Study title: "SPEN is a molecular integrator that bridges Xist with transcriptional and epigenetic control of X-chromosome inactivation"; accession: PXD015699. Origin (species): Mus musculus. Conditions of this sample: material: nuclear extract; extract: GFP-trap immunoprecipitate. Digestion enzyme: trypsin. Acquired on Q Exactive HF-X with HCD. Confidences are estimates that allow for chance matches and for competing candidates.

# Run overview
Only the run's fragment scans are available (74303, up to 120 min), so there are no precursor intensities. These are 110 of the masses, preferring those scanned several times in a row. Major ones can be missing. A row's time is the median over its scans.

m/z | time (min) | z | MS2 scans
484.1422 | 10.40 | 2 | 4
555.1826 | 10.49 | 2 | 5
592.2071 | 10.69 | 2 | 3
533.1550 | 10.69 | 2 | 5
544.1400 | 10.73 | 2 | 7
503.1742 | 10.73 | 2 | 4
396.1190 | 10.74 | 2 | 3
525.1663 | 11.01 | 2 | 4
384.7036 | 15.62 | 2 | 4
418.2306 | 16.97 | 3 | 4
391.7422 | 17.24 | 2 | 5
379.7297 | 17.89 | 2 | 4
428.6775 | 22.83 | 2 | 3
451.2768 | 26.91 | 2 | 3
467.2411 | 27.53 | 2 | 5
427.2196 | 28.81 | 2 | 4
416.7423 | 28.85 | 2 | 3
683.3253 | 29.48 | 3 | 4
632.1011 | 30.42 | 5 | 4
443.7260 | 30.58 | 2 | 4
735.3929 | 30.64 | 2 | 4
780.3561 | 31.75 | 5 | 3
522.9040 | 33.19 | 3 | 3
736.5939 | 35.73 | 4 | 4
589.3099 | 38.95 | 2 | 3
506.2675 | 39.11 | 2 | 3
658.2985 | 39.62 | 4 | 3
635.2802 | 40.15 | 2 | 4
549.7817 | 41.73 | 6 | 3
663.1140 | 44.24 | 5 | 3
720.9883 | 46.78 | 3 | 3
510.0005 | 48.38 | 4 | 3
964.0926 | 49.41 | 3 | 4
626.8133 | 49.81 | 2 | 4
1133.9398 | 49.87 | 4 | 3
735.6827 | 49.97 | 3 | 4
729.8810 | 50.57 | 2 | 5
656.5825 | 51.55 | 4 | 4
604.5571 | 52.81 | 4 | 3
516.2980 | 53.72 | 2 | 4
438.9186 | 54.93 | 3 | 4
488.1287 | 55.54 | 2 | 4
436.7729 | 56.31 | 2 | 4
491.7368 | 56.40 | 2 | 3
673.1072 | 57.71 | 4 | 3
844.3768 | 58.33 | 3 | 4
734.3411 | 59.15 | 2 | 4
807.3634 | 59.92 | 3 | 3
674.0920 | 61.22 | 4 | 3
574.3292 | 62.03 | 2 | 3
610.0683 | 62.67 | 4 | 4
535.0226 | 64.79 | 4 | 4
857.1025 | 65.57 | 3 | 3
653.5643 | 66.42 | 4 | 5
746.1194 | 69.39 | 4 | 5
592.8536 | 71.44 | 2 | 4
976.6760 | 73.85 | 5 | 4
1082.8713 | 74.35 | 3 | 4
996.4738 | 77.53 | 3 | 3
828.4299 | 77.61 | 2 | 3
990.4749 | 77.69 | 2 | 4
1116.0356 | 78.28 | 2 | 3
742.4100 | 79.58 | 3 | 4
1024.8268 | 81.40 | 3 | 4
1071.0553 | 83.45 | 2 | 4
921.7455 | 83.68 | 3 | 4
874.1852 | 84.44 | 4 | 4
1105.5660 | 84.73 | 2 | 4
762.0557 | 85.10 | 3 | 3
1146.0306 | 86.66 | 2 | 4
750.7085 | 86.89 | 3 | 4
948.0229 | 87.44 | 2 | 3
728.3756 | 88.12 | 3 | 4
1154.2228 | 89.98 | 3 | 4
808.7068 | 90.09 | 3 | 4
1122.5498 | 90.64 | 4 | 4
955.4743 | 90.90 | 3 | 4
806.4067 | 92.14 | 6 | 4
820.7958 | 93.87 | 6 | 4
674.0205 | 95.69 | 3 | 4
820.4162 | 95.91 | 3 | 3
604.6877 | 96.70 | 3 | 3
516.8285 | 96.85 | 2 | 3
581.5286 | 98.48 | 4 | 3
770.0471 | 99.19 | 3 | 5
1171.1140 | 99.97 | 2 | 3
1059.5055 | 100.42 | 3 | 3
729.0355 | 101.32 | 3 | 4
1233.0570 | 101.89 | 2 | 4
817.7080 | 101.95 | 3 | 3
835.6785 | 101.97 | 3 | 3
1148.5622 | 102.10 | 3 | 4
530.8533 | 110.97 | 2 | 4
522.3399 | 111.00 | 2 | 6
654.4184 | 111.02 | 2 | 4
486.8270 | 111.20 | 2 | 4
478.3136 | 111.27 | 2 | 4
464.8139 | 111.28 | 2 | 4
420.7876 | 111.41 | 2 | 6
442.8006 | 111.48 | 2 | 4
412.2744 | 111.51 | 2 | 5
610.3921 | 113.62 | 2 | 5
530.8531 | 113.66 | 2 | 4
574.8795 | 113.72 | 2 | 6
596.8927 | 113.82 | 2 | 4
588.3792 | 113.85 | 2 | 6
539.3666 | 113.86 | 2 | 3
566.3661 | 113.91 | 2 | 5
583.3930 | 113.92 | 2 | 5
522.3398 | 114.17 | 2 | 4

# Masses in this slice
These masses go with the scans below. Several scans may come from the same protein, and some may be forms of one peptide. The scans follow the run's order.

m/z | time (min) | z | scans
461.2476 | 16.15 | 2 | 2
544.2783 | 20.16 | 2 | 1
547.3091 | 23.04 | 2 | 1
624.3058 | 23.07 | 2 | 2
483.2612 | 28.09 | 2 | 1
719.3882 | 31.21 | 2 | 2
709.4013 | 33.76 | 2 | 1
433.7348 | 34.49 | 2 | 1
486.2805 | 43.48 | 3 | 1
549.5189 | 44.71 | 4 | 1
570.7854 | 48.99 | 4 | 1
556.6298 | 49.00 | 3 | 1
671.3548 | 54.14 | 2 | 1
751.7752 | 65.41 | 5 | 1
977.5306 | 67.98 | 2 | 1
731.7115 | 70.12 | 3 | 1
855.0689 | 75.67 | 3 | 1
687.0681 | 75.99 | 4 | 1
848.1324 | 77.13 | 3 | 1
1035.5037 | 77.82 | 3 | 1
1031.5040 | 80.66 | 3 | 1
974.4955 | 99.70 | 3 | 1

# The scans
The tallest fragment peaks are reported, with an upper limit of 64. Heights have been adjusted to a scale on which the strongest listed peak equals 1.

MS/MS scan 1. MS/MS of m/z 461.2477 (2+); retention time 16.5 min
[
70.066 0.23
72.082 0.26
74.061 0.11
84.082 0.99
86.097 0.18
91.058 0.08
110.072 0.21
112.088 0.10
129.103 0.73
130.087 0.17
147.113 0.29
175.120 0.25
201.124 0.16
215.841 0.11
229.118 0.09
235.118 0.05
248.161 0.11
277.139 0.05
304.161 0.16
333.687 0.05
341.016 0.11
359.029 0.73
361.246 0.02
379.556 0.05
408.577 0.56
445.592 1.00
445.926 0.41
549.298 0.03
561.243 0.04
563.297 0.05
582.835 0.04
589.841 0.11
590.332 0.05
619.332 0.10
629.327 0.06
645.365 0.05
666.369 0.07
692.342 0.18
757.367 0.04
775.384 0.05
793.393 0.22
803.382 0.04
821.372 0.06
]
Possible peptides:
#1 KTDESLTK | very strong
Labelled peaks:
147.113  y1+ +K
248.161  y2+ +T
361.246  y3+ +L
692.342  y6+ +DES
793.393  y7+ +T
775.384  b7+
129.103  y1-H2O+
130.087  y1-NH3+
757.367  b7-H2O+
74.061  Imm-T
84.082  Imm-K-NH3
86.097  Imm-L/I

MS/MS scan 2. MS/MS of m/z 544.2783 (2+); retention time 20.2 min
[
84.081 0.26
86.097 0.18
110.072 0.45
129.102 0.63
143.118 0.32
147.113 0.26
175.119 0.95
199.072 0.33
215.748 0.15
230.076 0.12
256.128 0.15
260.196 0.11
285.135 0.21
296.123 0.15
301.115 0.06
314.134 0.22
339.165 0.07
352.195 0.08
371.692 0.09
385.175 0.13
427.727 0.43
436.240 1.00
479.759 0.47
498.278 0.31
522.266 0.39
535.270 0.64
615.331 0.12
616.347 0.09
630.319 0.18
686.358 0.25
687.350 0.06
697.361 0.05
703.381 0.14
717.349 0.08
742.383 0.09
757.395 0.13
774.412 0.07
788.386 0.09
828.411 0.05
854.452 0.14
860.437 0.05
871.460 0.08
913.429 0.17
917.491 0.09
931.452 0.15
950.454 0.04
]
Possible peptides:
#1 [+42.0106]-SSPASTPSRR | very strong
Labelled peaks:
175.119  y1+ +R
616.347  y5+
703.381  y6+ +S
352.195  y6++
774.412  y7+ +A
871.460  y8+ +P
436.240  y8++
479.759  y9++ +S
314.134  b3+ +[+42.0106]-SSP
385.175  b4+ +A
913.429  b9+
498.278  y4-NH3+
686.358  y6-NH3+
757.395  y7-NH3+
854.452  y8-NH3+
427.727  y8-NH3++
199.072  b2-H2O+
296.123  b3-H2O+
535.270  parent-H2O++
256.128  int. SPA

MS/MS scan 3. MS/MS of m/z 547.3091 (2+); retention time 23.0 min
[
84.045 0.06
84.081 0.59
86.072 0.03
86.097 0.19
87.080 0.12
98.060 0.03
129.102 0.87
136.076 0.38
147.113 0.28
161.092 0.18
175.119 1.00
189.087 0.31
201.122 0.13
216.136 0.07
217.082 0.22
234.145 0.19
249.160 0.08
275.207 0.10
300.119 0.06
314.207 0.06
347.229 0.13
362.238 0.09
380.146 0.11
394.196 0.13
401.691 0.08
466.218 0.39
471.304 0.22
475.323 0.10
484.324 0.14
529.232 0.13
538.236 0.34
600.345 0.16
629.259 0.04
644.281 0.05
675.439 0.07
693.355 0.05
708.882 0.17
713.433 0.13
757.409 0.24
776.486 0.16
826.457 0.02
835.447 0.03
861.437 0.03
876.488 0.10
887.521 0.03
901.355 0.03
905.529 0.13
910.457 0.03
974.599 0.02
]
Possible peptides:
#1 STETSIISKK | very strong
Labelled peaks:
147.113  y1+ +K
275.207  y2+ +K
362.238  y3+ +S
475.323  y4+ +I
675.439  y6+ +SI
776.486  y7+ +T
905.529  y8+ +E
189.087  b2+ +ST
129.102  y1-H2O+
887.521  y8-H2O+
300.119  b3-H2O+
161.092  a2+
314.207  int. SII
84.045  Imm-E-H2O
84.081  Imm-K-NH3
86.097  Imm-L/I

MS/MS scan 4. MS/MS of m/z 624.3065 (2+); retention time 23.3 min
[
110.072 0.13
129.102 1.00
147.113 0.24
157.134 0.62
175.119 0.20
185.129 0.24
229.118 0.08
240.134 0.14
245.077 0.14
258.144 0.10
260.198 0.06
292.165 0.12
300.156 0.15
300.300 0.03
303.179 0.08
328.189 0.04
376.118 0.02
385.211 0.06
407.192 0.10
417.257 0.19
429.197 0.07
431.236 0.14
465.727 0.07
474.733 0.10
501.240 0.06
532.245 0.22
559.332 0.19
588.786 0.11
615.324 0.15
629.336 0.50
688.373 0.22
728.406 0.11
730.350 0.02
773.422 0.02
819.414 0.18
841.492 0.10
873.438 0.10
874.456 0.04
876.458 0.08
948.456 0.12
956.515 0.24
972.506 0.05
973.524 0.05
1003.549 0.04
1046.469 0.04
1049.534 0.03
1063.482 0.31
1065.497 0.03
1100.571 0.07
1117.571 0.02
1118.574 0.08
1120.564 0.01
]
Possible peptides:
#1 ALDEMEKQQR | very strong
Labelled peaks:
175.119  y1+ +R
303.179  y2+ +Q
431.236  y3+ +Q
559.332  y4+ +K
688.373  y5+ +E
819.414  y6+ +M
948.456  y7+ +E
474.733  y7++
1063.482  y8+ +D
532.245  y8++
588.786  y9++ +L
185.129  b2+ +AL
300.156  b3+ +D
429.197  b4+ +E
465.727  y7-H2O++
1046.469  y8-NH3+
157.134  a2+
229.118  int. LD
240.134  int. EK-H2O
245.077  int. DE
258.144  int. EK
376.118  int. DEM
Probably mixed in: YKDLVPDNRK, 2+, precursor 624.34. Ions: y1+ 147.113, b2+ 292.165, b3+ 407.192, y3+ 417.257, y5+ 629.336, y6+ 728.406, y7+ 841.492, y8+ 956.515

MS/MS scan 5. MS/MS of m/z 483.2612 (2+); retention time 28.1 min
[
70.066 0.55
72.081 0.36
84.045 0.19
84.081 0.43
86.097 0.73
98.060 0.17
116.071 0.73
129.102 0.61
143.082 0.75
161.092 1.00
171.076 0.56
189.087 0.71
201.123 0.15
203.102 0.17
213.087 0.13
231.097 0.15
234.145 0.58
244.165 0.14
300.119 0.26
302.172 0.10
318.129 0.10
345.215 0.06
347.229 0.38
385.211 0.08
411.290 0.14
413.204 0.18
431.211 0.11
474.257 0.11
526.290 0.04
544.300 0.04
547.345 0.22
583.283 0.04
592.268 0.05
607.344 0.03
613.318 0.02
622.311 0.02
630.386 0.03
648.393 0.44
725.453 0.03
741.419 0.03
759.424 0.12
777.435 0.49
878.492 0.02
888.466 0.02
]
Compared with scan 3, the neutral mass is about 128.10 Da lighter. Shared peaks include scan 3's b2+. Moved by the same mass: that scan's y3+ to 234.145 (y2+ here), y4+ to 347.229 (y3+ here), y6+ to 547.345 (y5+ here), y7+ to 648.393 (y6+ here), y8+ to 777.435 (y7+ here).
Possible peptides:
#1 STETSIISK | very strong
Labelled peaks:
234.145  y2+ +SK
347.229  y3+ +I
547.345  y5+ +SI
648.393  y6+ +T
777.435  y7+ +E
189.087  b2+ +ST
318.129  b3+ +E
129.102  y1-H2O+
630.386  y6-H2O+
759.424  y7-H2O+
171.076  b2-H2O+
300.119  b3-H2O+
161.092  a2+
474.257  parent-H2O++
201.123  int. SI
203.102  int. TE-CO
213.087  int. TE-H2O
231.097  int. TE
302.172  int. TSI
431.211  int. ETSI
84.045  Imm-E-H2O
84.081  Imm-K-NH3
86.097  Imm-L/I

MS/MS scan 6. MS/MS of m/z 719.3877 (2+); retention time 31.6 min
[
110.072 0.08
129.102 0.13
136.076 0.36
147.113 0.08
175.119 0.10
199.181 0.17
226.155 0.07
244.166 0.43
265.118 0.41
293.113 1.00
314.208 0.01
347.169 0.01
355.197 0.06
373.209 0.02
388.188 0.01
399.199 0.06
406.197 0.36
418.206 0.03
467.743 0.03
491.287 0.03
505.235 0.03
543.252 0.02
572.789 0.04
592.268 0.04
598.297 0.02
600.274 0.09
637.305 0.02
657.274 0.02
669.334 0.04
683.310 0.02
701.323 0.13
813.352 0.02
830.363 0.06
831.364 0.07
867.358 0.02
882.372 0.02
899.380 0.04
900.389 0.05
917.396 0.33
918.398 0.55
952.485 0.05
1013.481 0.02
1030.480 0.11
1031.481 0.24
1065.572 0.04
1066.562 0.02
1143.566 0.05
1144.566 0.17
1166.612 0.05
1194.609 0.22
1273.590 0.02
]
Possible peptides:
#1 RTPNEAPSVLEPK | very strong
Labelled peaks:
147.113  y1+ +K
244.166  y2+ +P
373.209  y3+ +E
598.297  b5+
669.334  b6+ +A
952.485  b9+ +PSV
1065.572  b10+ +L
1194.609  b11+ +E
129.102  y1-H2O+
226.155  y2-H2O+
355.197  y3-H2O+
418.206  b8-H2O++
467.743  b9-H2O++
1166.612  a11+
Probably mixed in: YELISETGGSHDK, 2+, precursor 718.34. Ions: b2+ 293.113, y3+ 399.199, b3+ 406.197, y5+ 543.252, y6+ 600.274, y7+ 701.323, y8+ 830.363, y9+ 917.396, y10+ 1030.480, y11+ 1143.566

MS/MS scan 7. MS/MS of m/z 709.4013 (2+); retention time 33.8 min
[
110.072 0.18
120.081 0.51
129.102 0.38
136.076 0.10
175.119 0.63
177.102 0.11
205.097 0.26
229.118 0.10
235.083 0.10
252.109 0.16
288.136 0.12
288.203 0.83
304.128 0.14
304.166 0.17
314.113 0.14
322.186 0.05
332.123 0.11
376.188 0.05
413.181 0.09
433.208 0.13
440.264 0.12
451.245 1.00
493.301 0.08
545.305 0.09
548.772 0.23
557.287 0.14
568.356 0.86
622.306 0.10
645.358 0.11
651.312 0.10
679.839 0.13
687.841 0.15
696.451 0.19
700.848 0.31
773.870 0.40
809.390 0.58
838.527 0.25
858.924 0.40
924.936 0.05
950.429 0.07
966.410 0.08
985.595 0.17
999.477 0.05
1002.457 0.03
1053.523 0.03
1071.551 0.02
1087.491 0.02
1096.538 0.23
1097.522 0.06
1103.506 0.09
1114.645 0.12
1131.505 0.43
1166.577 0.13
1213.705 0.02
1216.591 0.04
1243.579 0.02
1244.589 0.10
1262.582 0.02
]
Possible peptides:
#1 GFVEFAAKPPARK | very strong
Labelled peaks:
568.356  y5+
696.451  y6+ +K
838.527  y8+ +AA
985.595  y9+ +F
493.301  y9++
1114.645  y10+ +E
1213.705  y11+ +V
205.097  b2+ +GF
304.166  b3+ +V
433.208  b4+ +E
651.312  b6+ +FA
129.102  y1-H2O+
177.102  a2+
376.188  int. FVE
120.081  Imm-F

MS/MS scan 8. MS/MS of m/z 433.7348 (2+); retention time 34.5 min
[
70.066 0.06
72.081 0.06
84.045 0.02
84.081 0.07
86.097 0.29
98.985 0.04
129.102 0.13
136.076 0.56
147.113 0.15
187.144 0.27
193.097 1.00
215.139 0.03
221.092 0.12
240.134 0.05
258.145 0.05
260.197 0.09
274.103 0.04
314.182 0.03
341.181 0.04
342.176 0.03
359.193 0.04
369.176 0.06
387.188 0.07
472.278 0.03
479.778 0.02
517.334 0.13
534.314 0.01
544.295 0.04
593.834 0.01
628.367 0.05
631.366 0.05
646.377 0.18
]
Possible peptides:
#1 GYEGSLIK | moderate
Labelled peaks:
147.113  y1+ +K
260.197  y2+ +I
517.334  y5+ +GSL
646.377  y6+ +E
221.092  b2+ +GY
129.102  y1-H2O+
628.367  y6-H2O+
193.097  a2+
240.134  int. GSL-H2O
258.145  int. GSL
274.103  int. EGS
387.188  int. EGSL
84.045  Imm-E-H2O
84.081  Imm-K-NH3
86.097  Imm-L/I
136.076  Imm-Y

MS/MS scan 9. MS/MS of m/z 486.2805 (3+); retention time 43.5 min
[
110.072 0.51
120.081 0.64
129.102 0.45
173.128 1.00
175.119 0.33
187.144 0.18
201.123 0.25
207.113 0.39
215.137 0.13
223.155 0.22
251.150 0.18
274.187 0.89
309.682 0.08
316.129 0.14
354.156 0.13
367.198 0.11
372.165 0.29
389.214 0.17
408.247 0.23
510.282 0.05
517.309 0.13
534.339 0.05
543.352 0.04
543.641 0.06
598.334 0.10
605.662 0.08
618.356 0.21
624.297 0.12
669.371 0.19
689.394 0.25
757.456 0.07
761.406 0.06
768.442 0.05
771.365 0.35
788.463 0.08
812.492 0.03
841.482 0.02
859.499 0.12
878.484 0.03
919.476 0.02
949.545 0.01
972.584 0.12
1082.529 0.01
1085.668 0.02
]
Possible peptides:
#1 SFHILAVATKDVR | very strong
Labelled peaks:
175.119  y1+ +R
274.187  y2+ +V
389.214  y3+ +D
517.309  y4+ +K
618.356  y5+ +T
309.682  y5++
689.394  y6+ +A
788.463  y7+ +V
859.499  y8+ +A
972.584  y9+ +L
1085.668  y10+ +I
408.247  y11+++ +H
372.165  b3+ +SFH
598.334  b5+ +IL
669.371  b6+ +A
768.442  b7+ +V
841.482  y8-H2O+
354.156  b3-H2O+
207.113  a2+
223.155  int. HI-CO
251.150  int. HI
110.072  Imm-H
120.081  Imm-F

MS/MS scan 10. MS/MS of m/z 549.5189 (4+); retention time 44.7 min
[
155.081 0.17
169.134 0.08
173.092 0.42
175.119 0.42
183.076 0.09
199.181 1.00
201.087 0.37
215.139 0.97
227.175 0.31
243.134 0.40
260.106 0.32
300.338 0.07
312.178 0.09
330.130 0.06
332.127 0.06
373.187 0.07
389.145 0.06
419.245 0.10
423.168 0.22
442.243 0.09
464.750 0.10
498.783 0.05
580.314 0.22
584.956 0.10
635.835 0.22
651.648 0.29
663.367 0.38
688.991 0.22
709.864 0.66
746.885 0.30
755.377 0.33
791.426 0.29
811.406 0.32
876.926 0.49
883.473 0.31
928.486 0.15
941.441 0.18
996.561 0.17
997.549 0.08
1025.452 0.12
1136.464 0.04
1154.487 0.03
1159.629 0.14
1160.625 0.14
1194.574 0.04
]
Possible peptides:
#1 LEAEMEAARHEHQLMLMR | very strong
Labelled peaks:
175.119  y1+ +R
419.245  y3+ +LM
663.367  y5+ +LM
791.426  y6+ +Q
928.486  y7+ +H
464.750  y7++
746.885  y12++
811.406  y13++ +E
876.926  y14++ +M
584.956  y14+++
941.441  y15++ +E
651.648  y16+++ +A
243.134  b2+ +LE
215.139  a2+
173.092  int. EA-CO
183.076  int. EA-H2O
201.087  int. EA
330.130  int. EAE
332.127  int. AEM
373.187  int. QLM

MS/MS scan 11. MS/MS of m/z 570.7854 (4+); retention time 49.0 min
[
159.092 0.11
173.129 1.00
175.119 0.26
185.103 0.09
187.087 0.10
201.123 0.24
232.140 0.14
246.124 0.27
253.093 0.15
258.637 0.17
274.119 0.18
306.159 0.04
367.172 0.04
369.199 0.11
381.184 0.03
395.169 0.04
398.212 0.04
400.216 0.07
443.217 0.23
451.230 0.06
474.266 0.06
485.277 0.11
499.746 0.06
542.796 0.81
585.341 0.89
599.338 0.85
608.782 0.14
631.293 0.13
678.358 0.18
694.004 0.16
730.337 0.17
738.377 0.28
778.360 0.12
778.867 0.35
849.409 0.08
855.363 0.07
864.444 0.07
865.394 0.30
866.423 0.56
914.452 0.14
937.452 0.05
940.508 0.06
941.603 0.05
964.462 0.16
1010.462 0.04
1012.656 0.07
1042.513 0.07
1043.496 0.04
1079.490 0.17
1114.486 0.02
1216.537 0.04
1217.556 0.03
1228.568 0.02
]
Possible peptides:
#1 SIAADHKDLIHDVSFDFHGR | very strong
Labelled peaks:
175.119  y1+ +R
232.140  y2+ +G
369.199  y3+ +H
185.103  y3++
258.637  y4++ +F
631.293  y5+ +D
778.360  y6+ +F
865.394  y7+ +S
964.462  y8+ +V
1079.490  y9+ +D
608.782  y10++ +H
694.004  y18+++
201.123  b2+ +SI
173.129  a2+
381.184  int. DHK
395.169  int. AADH

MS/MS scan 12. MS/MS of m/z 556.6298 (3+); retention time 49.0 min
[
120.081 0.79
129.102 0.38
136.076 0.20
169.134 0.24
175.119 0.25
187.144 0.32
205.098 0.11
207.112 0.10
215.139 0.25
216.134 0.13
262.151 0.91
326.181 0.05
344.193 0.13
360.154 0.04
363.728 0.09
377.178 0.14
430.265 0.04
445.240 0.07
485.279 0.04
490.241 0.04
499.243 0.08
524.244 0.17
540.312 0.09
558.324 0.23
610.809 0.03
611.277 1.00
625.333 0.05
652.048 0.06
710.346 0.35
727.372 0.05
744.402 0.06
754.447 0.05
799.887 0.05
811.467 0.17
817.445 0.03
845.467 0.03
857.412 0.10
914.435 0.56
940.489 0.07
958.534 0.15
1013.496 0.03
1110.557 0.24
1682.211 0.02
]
Possible peptides:
#1 LTSKQPVGFVSFDSR | very strong
Labelled peaks:
175.119  y1+ +R
262.151  y2+ +S
377.178  y3+ +D
524.244  y4+ +F
611.277  y5+ +S
710.346  y6+ +V
857.412  y7+ +F
914.435  y8+ +G
1013.496  y9+ +V
1110.557  y10+ +P
727.372  y13++ +SKQ
215.139  b2+ +LT
430.265  b4+ +SK
558.324  b5+ +Q
754.447  b7+ +PV
811.467  b8+ +G
958.534  b9+ +F
360.154  y3-NH3+
610.809  y11-H2O++
540.312  b5-H2O+
187.144  a2+
205.098  int. GF
216.134  int. SK
326.181  int. SKQ-H2O
344.193  int. SKQ
445.240  int. TSKQ
120.081  Imm-F

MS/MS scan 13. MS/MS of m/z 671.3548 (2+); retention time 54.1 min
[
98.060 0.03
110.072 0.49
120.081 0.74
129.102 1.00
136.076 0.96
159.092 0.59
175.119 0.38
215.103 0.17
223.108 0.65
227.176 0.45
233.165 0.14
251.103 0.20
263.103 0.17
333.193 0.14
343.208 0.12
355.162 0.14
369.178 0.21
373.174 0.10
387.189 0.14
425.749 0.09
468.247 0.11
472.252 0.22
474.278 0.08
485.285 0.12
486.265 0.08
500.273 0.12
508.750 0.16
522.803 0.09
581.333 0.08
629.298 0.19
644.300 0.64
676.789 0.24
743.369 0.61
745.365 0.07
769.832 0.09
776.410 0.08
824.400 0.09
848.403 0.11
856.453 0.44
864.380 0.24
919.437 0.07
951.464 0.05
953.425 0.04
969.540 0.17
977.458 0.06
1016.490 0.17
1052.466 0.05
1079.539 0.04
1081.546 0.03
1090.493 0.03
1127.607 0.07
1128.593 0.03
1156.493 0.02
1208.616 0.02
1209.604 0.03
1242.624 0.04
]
Possible peptides:
#1 VDGTLLVGDEAPR | very strong
Labelled peaks:
175.119  y1+ +R
343.208  y3+ +AP
472.252  y4+ +E
644.300  y6+ +GD
743.369  y7+ +V
856.453  y8+ +L
969.540  y9+ +L
1127.607  y11+ +GT
1242.624  y12+ +D
215.103  b2+ +VD
373.174  b4+ +GT
355.162  b4-H2O+
468.247  b5-H2O+
581.333  b6-H2O+
387.189  int. DGTL

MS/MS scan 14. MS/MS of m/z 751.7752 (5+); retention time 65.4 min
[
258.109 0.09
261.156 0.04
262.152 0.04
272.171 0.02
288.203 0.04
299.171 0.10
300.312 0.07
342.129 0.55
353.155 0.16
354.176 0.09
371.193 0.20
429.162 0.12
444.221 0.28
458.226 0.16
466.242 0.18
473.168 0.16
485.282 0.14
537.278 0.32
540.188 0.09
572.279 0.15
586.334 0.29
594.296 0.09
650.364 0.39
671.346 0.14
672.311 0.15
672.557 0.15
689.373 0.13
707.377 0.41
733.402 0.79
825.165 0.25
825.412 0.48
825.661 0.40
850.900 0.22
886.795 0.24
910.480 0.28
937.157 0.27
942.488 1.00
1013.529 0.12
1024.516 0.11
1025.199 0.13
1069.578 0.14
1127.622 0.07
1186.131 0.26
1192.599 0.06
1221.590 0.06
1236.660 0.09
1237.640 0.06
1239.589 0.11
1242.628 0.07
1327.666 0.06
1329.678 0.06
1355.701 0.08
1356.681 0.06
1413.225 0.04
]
Possible peptides:
#1 LQESPEDMPAGQTPHTIVLFAHNDLVDKVQPGDR | strong
Labelled peaks:
444.221  y4+
572.279  y5+ +Q
671.346  y6+ +V
1013.529  y9+ +VDK
1355.701  y12+ +NDL
1186.131  y21++
1236.660  y22++ +T
1413.225  y26++
942.488  y26+++
1024.516  y28+++ +DM
371.193  b3+ +LQE
458.226  b4+ +S
342.129  int. PED
354.176  int. PAGQ
429.162  int. SPED
473.168  int. PEDM

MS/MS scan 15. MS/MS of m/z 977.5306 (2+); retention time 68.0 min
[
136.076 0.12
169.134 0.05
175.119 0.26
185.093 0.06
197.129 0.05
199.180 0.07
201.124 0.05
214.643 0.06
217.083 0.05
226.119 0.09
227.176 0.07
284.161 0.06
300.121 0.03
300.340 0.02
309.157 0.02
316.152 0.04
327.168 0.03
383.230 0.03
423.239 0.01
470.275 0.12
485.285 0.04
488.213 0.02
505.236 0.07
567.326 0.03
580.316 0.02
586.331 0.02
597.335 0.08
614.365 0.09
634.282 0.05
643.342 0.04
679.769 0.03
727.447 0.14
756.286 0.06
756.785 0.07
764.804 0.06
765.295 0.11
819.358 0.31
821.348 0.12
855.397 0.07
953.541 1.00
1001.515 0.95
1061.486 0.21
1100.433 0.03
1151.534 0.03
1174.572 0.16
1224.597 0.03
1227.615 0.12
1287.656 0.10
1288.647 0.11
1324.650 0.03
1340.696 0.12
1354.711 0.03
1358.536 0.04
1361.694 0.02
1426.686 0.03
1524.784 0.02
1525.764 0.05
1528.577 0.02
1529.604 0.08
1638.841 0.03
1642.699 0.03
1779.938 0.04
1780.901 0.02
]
Possible peptides:
#1 NALNGIRFDPEIPQTLR | strong
Labelled peaks:
175.119  y1+ +R
614.365  y5+
727.447  y6+ +I
953.541  y8+ +PE
1001.515  b9+
1227.615  b11+ +PE
1340.696  b12+ +I
1779.938  b16+
597.335  y5-NH3+
1354.711  y11-NH3+
226.119  int. PQ
309.157  int. PQT-H2O
327.168  int. PQT

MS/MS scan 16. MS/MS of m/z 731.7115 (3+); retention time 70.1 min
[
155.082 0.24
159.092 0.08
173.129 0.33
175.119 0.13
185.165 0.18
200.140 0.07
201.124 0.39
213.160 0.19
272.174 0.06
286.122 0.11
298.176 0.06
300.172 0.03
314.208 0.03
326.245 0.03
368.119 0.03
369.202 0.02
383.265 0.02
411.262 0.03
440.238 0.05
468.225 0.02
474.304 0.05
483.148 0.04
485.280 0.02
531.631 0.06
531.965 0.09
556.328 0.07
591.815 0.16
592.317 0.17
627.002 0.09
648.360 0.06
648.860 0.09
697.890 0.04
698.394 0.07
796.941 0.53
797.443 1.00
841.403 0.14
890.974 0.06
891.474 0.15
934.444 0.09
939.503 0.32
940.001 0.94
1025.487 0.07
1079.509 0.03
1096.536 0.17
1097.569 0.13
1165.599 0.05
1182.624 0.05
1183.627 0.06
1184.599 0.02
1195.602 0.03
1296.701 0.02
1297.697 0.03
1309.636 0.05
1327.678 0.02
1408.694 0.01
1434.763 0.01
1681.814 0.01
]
Possible peptides:
#1 LVIWGTDVNVATCKENFQR | very strong
Labelled peaks:
175.119  y1+ +R
1025.487  y8+
1096.536  y9+ +A
1195.602  y10+ +V
1309.636  y11+ +N
1408.694  y12+ +V
1681.814  y15+ +GTD
841.403  y15++
934.444  y16++ +W
213.160  b2+ +LV
326.245  b3+ +I
1079.509  y9-NH3+
185.165  a2+
159.092  Imm-W

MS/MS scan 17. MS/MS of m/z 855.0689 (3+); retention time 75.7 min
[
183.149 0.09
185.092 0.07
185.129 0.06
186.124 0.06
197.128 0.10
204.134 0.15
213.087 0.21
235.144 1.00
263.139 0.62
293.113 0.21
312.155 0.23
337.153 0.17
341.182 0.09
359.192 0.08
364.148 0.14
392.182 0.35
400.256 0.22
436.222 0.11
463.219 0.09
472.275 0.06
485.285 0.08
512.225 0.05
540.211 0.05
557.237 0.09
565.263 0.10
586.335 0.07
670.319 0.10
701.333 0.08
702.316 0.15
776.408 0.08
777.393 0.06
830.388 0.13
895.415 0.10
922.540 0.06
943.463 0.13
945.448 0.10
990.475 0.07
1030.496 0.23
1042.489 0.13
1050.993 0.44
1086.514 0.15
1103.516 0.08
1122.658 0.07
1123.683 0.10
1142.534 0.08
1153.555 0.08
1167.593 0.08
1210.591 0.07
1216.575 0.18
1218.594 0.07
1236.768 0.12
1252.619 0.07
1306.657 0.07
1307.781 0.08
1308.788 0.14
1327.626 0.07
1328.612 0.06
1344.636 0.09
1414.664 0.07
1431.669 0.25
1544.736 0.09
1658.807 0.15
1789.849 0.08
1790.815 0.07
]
Possible peptides:
#1 VYEAPDVMNLSQWSLQHEVSCK | very strong
Labelled peaks:
337.153  y3+ +SCK
436.222  y4+ +V
565.263  y5+ +E
702.316  y6+ +H
830.388  y7+ +Q
943.463  y8+ +L
1030.496  y9+ +S
1216.575  y10+ +W
1344.636  y11+ +Q
1431.669  y12+ +S
1544.736  y13+ +L
1658.807  y14+ +N
1789.849  y15+ +M
895.415  y15++
1050.993  y18++ +PDV
1086.514  y19++ +A
263.139  b2+ +VY
392.182  b3+ +E
463.219  b4+ +A
1042.489  y18-NH3++
1142.534  y20-NH3++
235.144  a2+
185.092  int. PD-CO
213.087  int. PD
293.113  int. YE
312.155  int. PDV
364.148  int. YEA
557.237  int. PDVMN
670.319  int. PDVMNL

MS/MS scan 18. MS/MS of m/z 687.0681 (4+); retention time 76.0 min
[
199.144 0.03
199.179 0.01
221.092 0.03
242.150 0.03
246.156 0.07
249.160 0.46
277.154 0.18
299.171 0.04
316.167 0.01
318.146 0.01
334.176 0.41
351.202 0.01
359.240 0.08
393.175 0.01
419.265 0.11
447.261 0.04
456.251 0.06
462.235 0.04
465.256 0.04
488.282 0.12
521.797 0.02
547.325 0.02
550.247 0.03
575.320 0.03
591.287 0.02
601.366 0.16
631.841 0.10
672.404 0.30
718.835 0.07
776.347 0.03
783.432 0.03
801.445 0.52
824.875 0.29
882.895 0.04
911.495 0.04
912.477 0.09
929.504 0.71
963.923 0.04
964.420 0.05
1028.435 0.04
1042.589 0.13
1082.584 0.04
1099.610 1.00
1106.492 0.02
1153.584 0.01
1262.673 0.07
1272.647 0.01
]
Possible peptides:
#1 VVSTFGVEYDPDNMQFHWDRFR | strong
Labelled peaks:
718.835  y10++
776.347  y11++ +D
824.875  y12++ +P
550.247  y12+++
963.923  y14++ +YD
1028.435  y15++ +E
1106.492  y17++ +GV
199.144  b2+ +VV
964.420  y14++ iso1

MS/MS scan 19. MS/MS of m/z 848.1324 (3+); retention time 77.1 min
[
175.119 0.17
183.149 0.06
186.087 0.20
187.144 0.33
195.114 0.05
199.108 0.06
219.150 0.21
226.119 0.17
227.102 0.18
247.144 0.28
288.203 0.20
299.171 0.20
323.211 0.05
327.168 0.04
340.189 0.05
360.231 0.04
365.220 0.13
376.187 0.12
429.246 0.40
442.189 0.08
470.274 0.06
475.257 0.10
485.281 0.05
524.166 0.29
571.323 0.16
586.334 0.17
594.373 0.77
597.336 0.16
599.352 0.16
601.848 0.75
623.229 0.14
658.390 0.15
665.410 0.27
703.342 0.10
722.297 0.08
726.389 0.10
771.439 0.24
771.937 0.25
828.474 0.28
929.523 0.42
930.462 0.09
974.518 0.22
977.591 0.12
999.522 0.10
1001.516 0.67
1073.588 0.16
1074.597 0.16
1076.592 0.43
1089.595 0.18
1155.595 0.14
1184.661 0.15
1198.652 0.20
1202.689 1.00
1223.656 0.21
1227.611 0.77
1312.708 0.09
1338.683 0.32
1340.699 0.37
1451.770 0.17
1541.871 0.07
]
Compared with scan 15, the neutral mass is about 588.33 Da heavier. The peaks in common include that scan's b9+, b11+ and b12+. Shifted by that mass: that scan's y5+ to 1202.689 (y10+ here), y8+ to 1541.871 (y13+ here).
Possible peptides:
#1 NALNGIRFDPEIPQTLRLEFAK | strong
Labelled peaks:
365.220  y3+ +FAK
1202.689  y10+
601.848  y10++
658.390  y11++ +I
1541.871  y13+ +PE
771.439  y13++
186.087  b2+ +NA
299.171  b3+ +L
1001.516  b9+
1227.611  b11+ +PE
1340.699  b12+ +I
1089.595  b19++
1198.652  b21++ +FA
1312.708  a12+
327.168  int. PQT
340.189  int. PEI
771.937  y13++ iso1

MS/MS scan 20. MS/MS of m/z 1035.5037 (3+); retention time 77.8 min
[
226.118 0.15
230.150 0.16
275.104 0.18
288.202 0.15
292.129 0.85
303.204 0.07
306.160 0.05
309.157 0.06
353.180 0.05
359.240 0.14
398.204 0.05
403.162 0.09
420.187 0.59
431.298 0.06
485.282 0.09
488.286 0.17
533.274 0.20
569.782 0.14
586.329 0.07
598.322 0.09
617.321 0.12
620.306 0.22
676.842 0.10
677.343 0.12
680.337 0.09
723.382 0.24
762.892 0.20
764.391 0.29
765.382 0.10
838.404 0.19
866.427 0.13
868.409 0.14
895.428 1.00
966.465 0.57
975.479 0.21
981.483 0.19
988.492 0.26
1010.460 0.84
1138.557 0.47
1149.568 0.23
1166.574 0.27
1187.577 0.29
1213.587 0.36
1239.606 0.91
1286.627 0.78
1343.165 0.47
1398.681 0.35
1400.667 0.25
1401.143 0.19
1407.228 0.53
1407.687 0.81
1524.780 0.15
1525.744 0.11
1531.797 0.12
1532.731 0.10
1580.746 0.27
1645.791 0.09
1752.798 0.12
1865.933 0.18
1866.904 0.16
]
Possible peptides:
#1 YQQLFEDIRGQSDTAITKDMFEEALR | very strong
Labelled peaks:
288.202  y2+ +LR
359.240  y3+ +A
488.286  y4+ +E
617.321  y5+ +E
764.391  y6+ +F
895.428  y7+ +M
1010.460  y8+ +D
1138.557  y9+ +K
569.782  y9++
1239.606  y10+ +T
620.306  y10++
676.842  y11++ +I
1524.780  y13+ +TA
762.892  y13++
1286.627  y22++
1343.165  y23++ +L
292.129  b2+ +YQ
420.187  b3+ +Q
533.274  b4+ +L
680.337  b5+ +F
1580.746  b13+
1752.798  b15+ +TA
1865.933  b16+ +I
1398.681  y24-NH3++
275.104  b2-NH3+
403.162  b3-NH3+
868.409  b15-NH3++
975.479  b17-NH3++
1400.667  b24-NH3++
230.150  int. TK
677.343  y11++ iso1

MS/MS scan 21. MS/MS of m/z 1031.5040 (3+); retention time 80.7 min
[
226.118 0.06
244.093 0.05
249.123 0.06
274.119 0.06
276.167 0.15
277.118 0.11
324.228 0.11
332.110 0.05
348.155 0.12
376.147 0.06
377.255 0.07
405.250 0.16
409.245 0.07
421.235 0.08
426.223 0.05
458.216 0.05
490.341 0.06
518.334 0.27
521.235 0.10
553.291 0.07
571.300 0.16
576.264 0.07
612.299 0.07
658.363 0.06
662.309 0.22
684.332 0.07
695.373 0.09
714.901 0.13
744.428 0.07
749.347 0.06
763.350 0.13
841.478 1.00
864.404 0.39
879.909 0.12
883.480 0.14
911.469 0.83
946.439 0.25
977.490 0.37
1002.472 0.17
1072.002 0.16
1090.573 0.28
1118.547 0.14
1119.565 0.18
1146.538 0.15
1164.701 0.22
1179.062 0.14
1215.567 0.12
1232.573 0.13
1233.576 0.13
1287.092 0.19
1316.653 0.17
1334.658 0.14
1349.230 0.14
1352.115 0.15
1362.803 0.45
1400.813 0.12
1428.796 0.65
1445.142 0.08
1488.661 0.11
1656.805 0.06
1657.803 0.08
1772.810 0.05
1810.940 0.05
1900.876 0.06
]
Possible peptides:
#1 FEALDIEKAEHMETNMLILTTPSSDTR | strong
Labelled peaks:
276.167  y2+ +TR
662.309  y6+
763.350  y7+ +T
864.404  y8+ +T
977.490  y9+ +L
1090.573  y10+ +I
277.118  b2+ +FE
348.155  b3+ +A
576.264  b5+ +LD
879.909  b15++
249.123  a2+

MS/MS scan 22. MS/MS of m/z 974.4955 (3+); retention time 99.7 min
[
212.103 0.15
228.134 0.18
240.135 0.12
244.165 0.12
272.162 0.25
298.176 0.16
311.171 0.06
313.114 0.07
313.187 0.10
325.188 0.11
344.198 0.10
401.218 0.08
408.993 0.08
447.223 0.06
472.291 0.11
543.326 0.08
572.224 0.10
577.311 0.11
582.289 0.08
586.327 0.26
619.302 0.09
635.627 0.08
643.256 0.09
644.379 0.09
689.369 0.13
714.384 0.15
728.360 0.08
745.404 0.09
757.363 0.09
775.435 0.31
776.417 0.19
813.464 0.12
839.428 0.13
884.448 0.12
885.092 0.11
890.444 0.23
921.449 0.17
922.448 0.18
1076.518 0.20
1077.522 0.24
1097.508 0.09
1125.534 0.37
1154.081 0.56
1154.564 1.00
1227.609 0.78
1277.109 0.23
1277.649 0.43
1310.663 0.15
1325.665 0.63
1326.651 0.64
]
Possible peptides:
#1 GLTPVFGPYTRPTESELWDMWAVIR | strong
Labelled peaks:
644.379  y5+
775.435  y6+ +M
890.444  y7+ +D
1076.518  y8+ +W
1125.534  y18++
1154.081  y19++ +G
1227.609  y20++ +F
1277.109  y21++ +V
1325.665  y22++ +P
272.162  b3+ +GLT
586.327  b11-H2O++
244.165  a3+
298.176  int. TPV
344.198  int. PVF
401.218  int. PVFG
1077.522  y8+ iso1

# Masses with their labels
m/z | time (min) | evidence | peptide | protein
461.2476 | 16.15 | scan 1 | KTDESLTK | Chd8
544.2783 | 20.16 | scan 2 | [+42.0106]-SSPASTPSRR | Mcm4
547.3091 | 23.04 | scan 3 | STETSIISKK | Atrx
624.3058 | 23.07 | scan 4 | ALDEMEKQQR | Pspc1
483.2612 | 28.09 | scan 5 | STETSIISK | Atrx
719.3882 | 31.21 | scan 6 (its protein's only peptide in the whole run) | RTPNEAPSVLEPK | Pnisr (rests on one peptide)
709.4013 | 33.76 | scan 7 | GFVEFAAKPPARK | Pspc1
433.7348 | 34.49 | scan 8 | GYEGSLIK (uncertain) | Rbpms (or a close relative), if the peptide is right
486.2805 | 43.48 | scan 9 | SFHILAVATKDVR | Seh1l
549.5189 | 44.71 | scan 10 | LEAEMEAARHEHQLMLMR | Pspc1
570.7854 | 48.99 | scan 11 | SIAADHKDLIHDVSFDFHGR | Seh1l
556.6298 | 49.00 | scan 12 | LTSKQPVGFVSFDSR | Rbpms
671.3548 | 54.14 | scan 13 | VDGTLLVGDEAPR | Chd8
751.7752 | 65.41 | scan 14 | LQESPEDMPAGQTPHTIVLFAHNDLVDKVQPGDR | Mcm4
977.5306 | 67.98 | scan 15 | NALNGIRFDPEIPQTLR | Rbpms
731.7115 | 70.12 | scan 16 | LVIWGTDVNVATCKENFQR | Mcm4
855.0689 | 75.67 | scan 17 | VYEAPDVMNLSQWSLQHEVSCK | Seh1l
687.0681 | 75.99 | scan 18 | VVSTFGVEYDPDNMQFHWDRFR | Chd8
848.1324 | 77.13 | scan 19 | NALNGIRFDPEIPQTLRLEFAK | Rbpms
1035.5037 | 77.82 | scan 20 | YQQLFEDIRGQSDTAITKDMFEEALR | Mcm4
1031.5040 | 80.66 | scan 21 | FEALDIEKAEHMETNMLILTTPSSDTR | Mprip
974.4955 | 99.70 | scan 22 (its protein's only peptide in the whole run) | GLTPVFGPYTRPTESELWDMWAVIR | Mest (rests on one peptide)

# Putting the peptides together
- Scans 1, 13 and 18: 3 peptides of Chromodomain-helicase-DNA-binding protein 8 (Chd8, Q09XV5). These scans cover residues 1811-1832, 1840-1847 and 2323-2335 of its 2582 residues.
- Scans 2, 14, 16 and 20: 4 peptides of DNA replication licensing factor MCM4 (Mcm4, P49717). These scans cover residues 2-11, 149-167, 353-386 and 819-844 of its 862 residues.
- Scans 3 and 5: 2 peptides of Transcriptional regulator ATRX (Atrx, Q61687). These scans cover residues 779-788 of its 2476 residues.
- Scans 4, 7 and 10: 3 peptides of Paraspeckle component 1 (Pspc1, Q8R326). These scans cover residues 198-210, 280-289 and 303-320 of its 523 residues.
- Scans 9, 11 and 17: 3 peptides of Nucleoporin SEH1 (Seh1l, Q8R2U0). These scans cover residues 6-25, 141-162 and 234-246 of its 360 residues.
- Scans 12, 15 and 19: 3 peptides of RNA-binding protein with multiple splicing (Rbpms, Q9WVB0). These scans cover residues 57-71 and 79-100 of its 197 residues. Scan 8 may belong here too.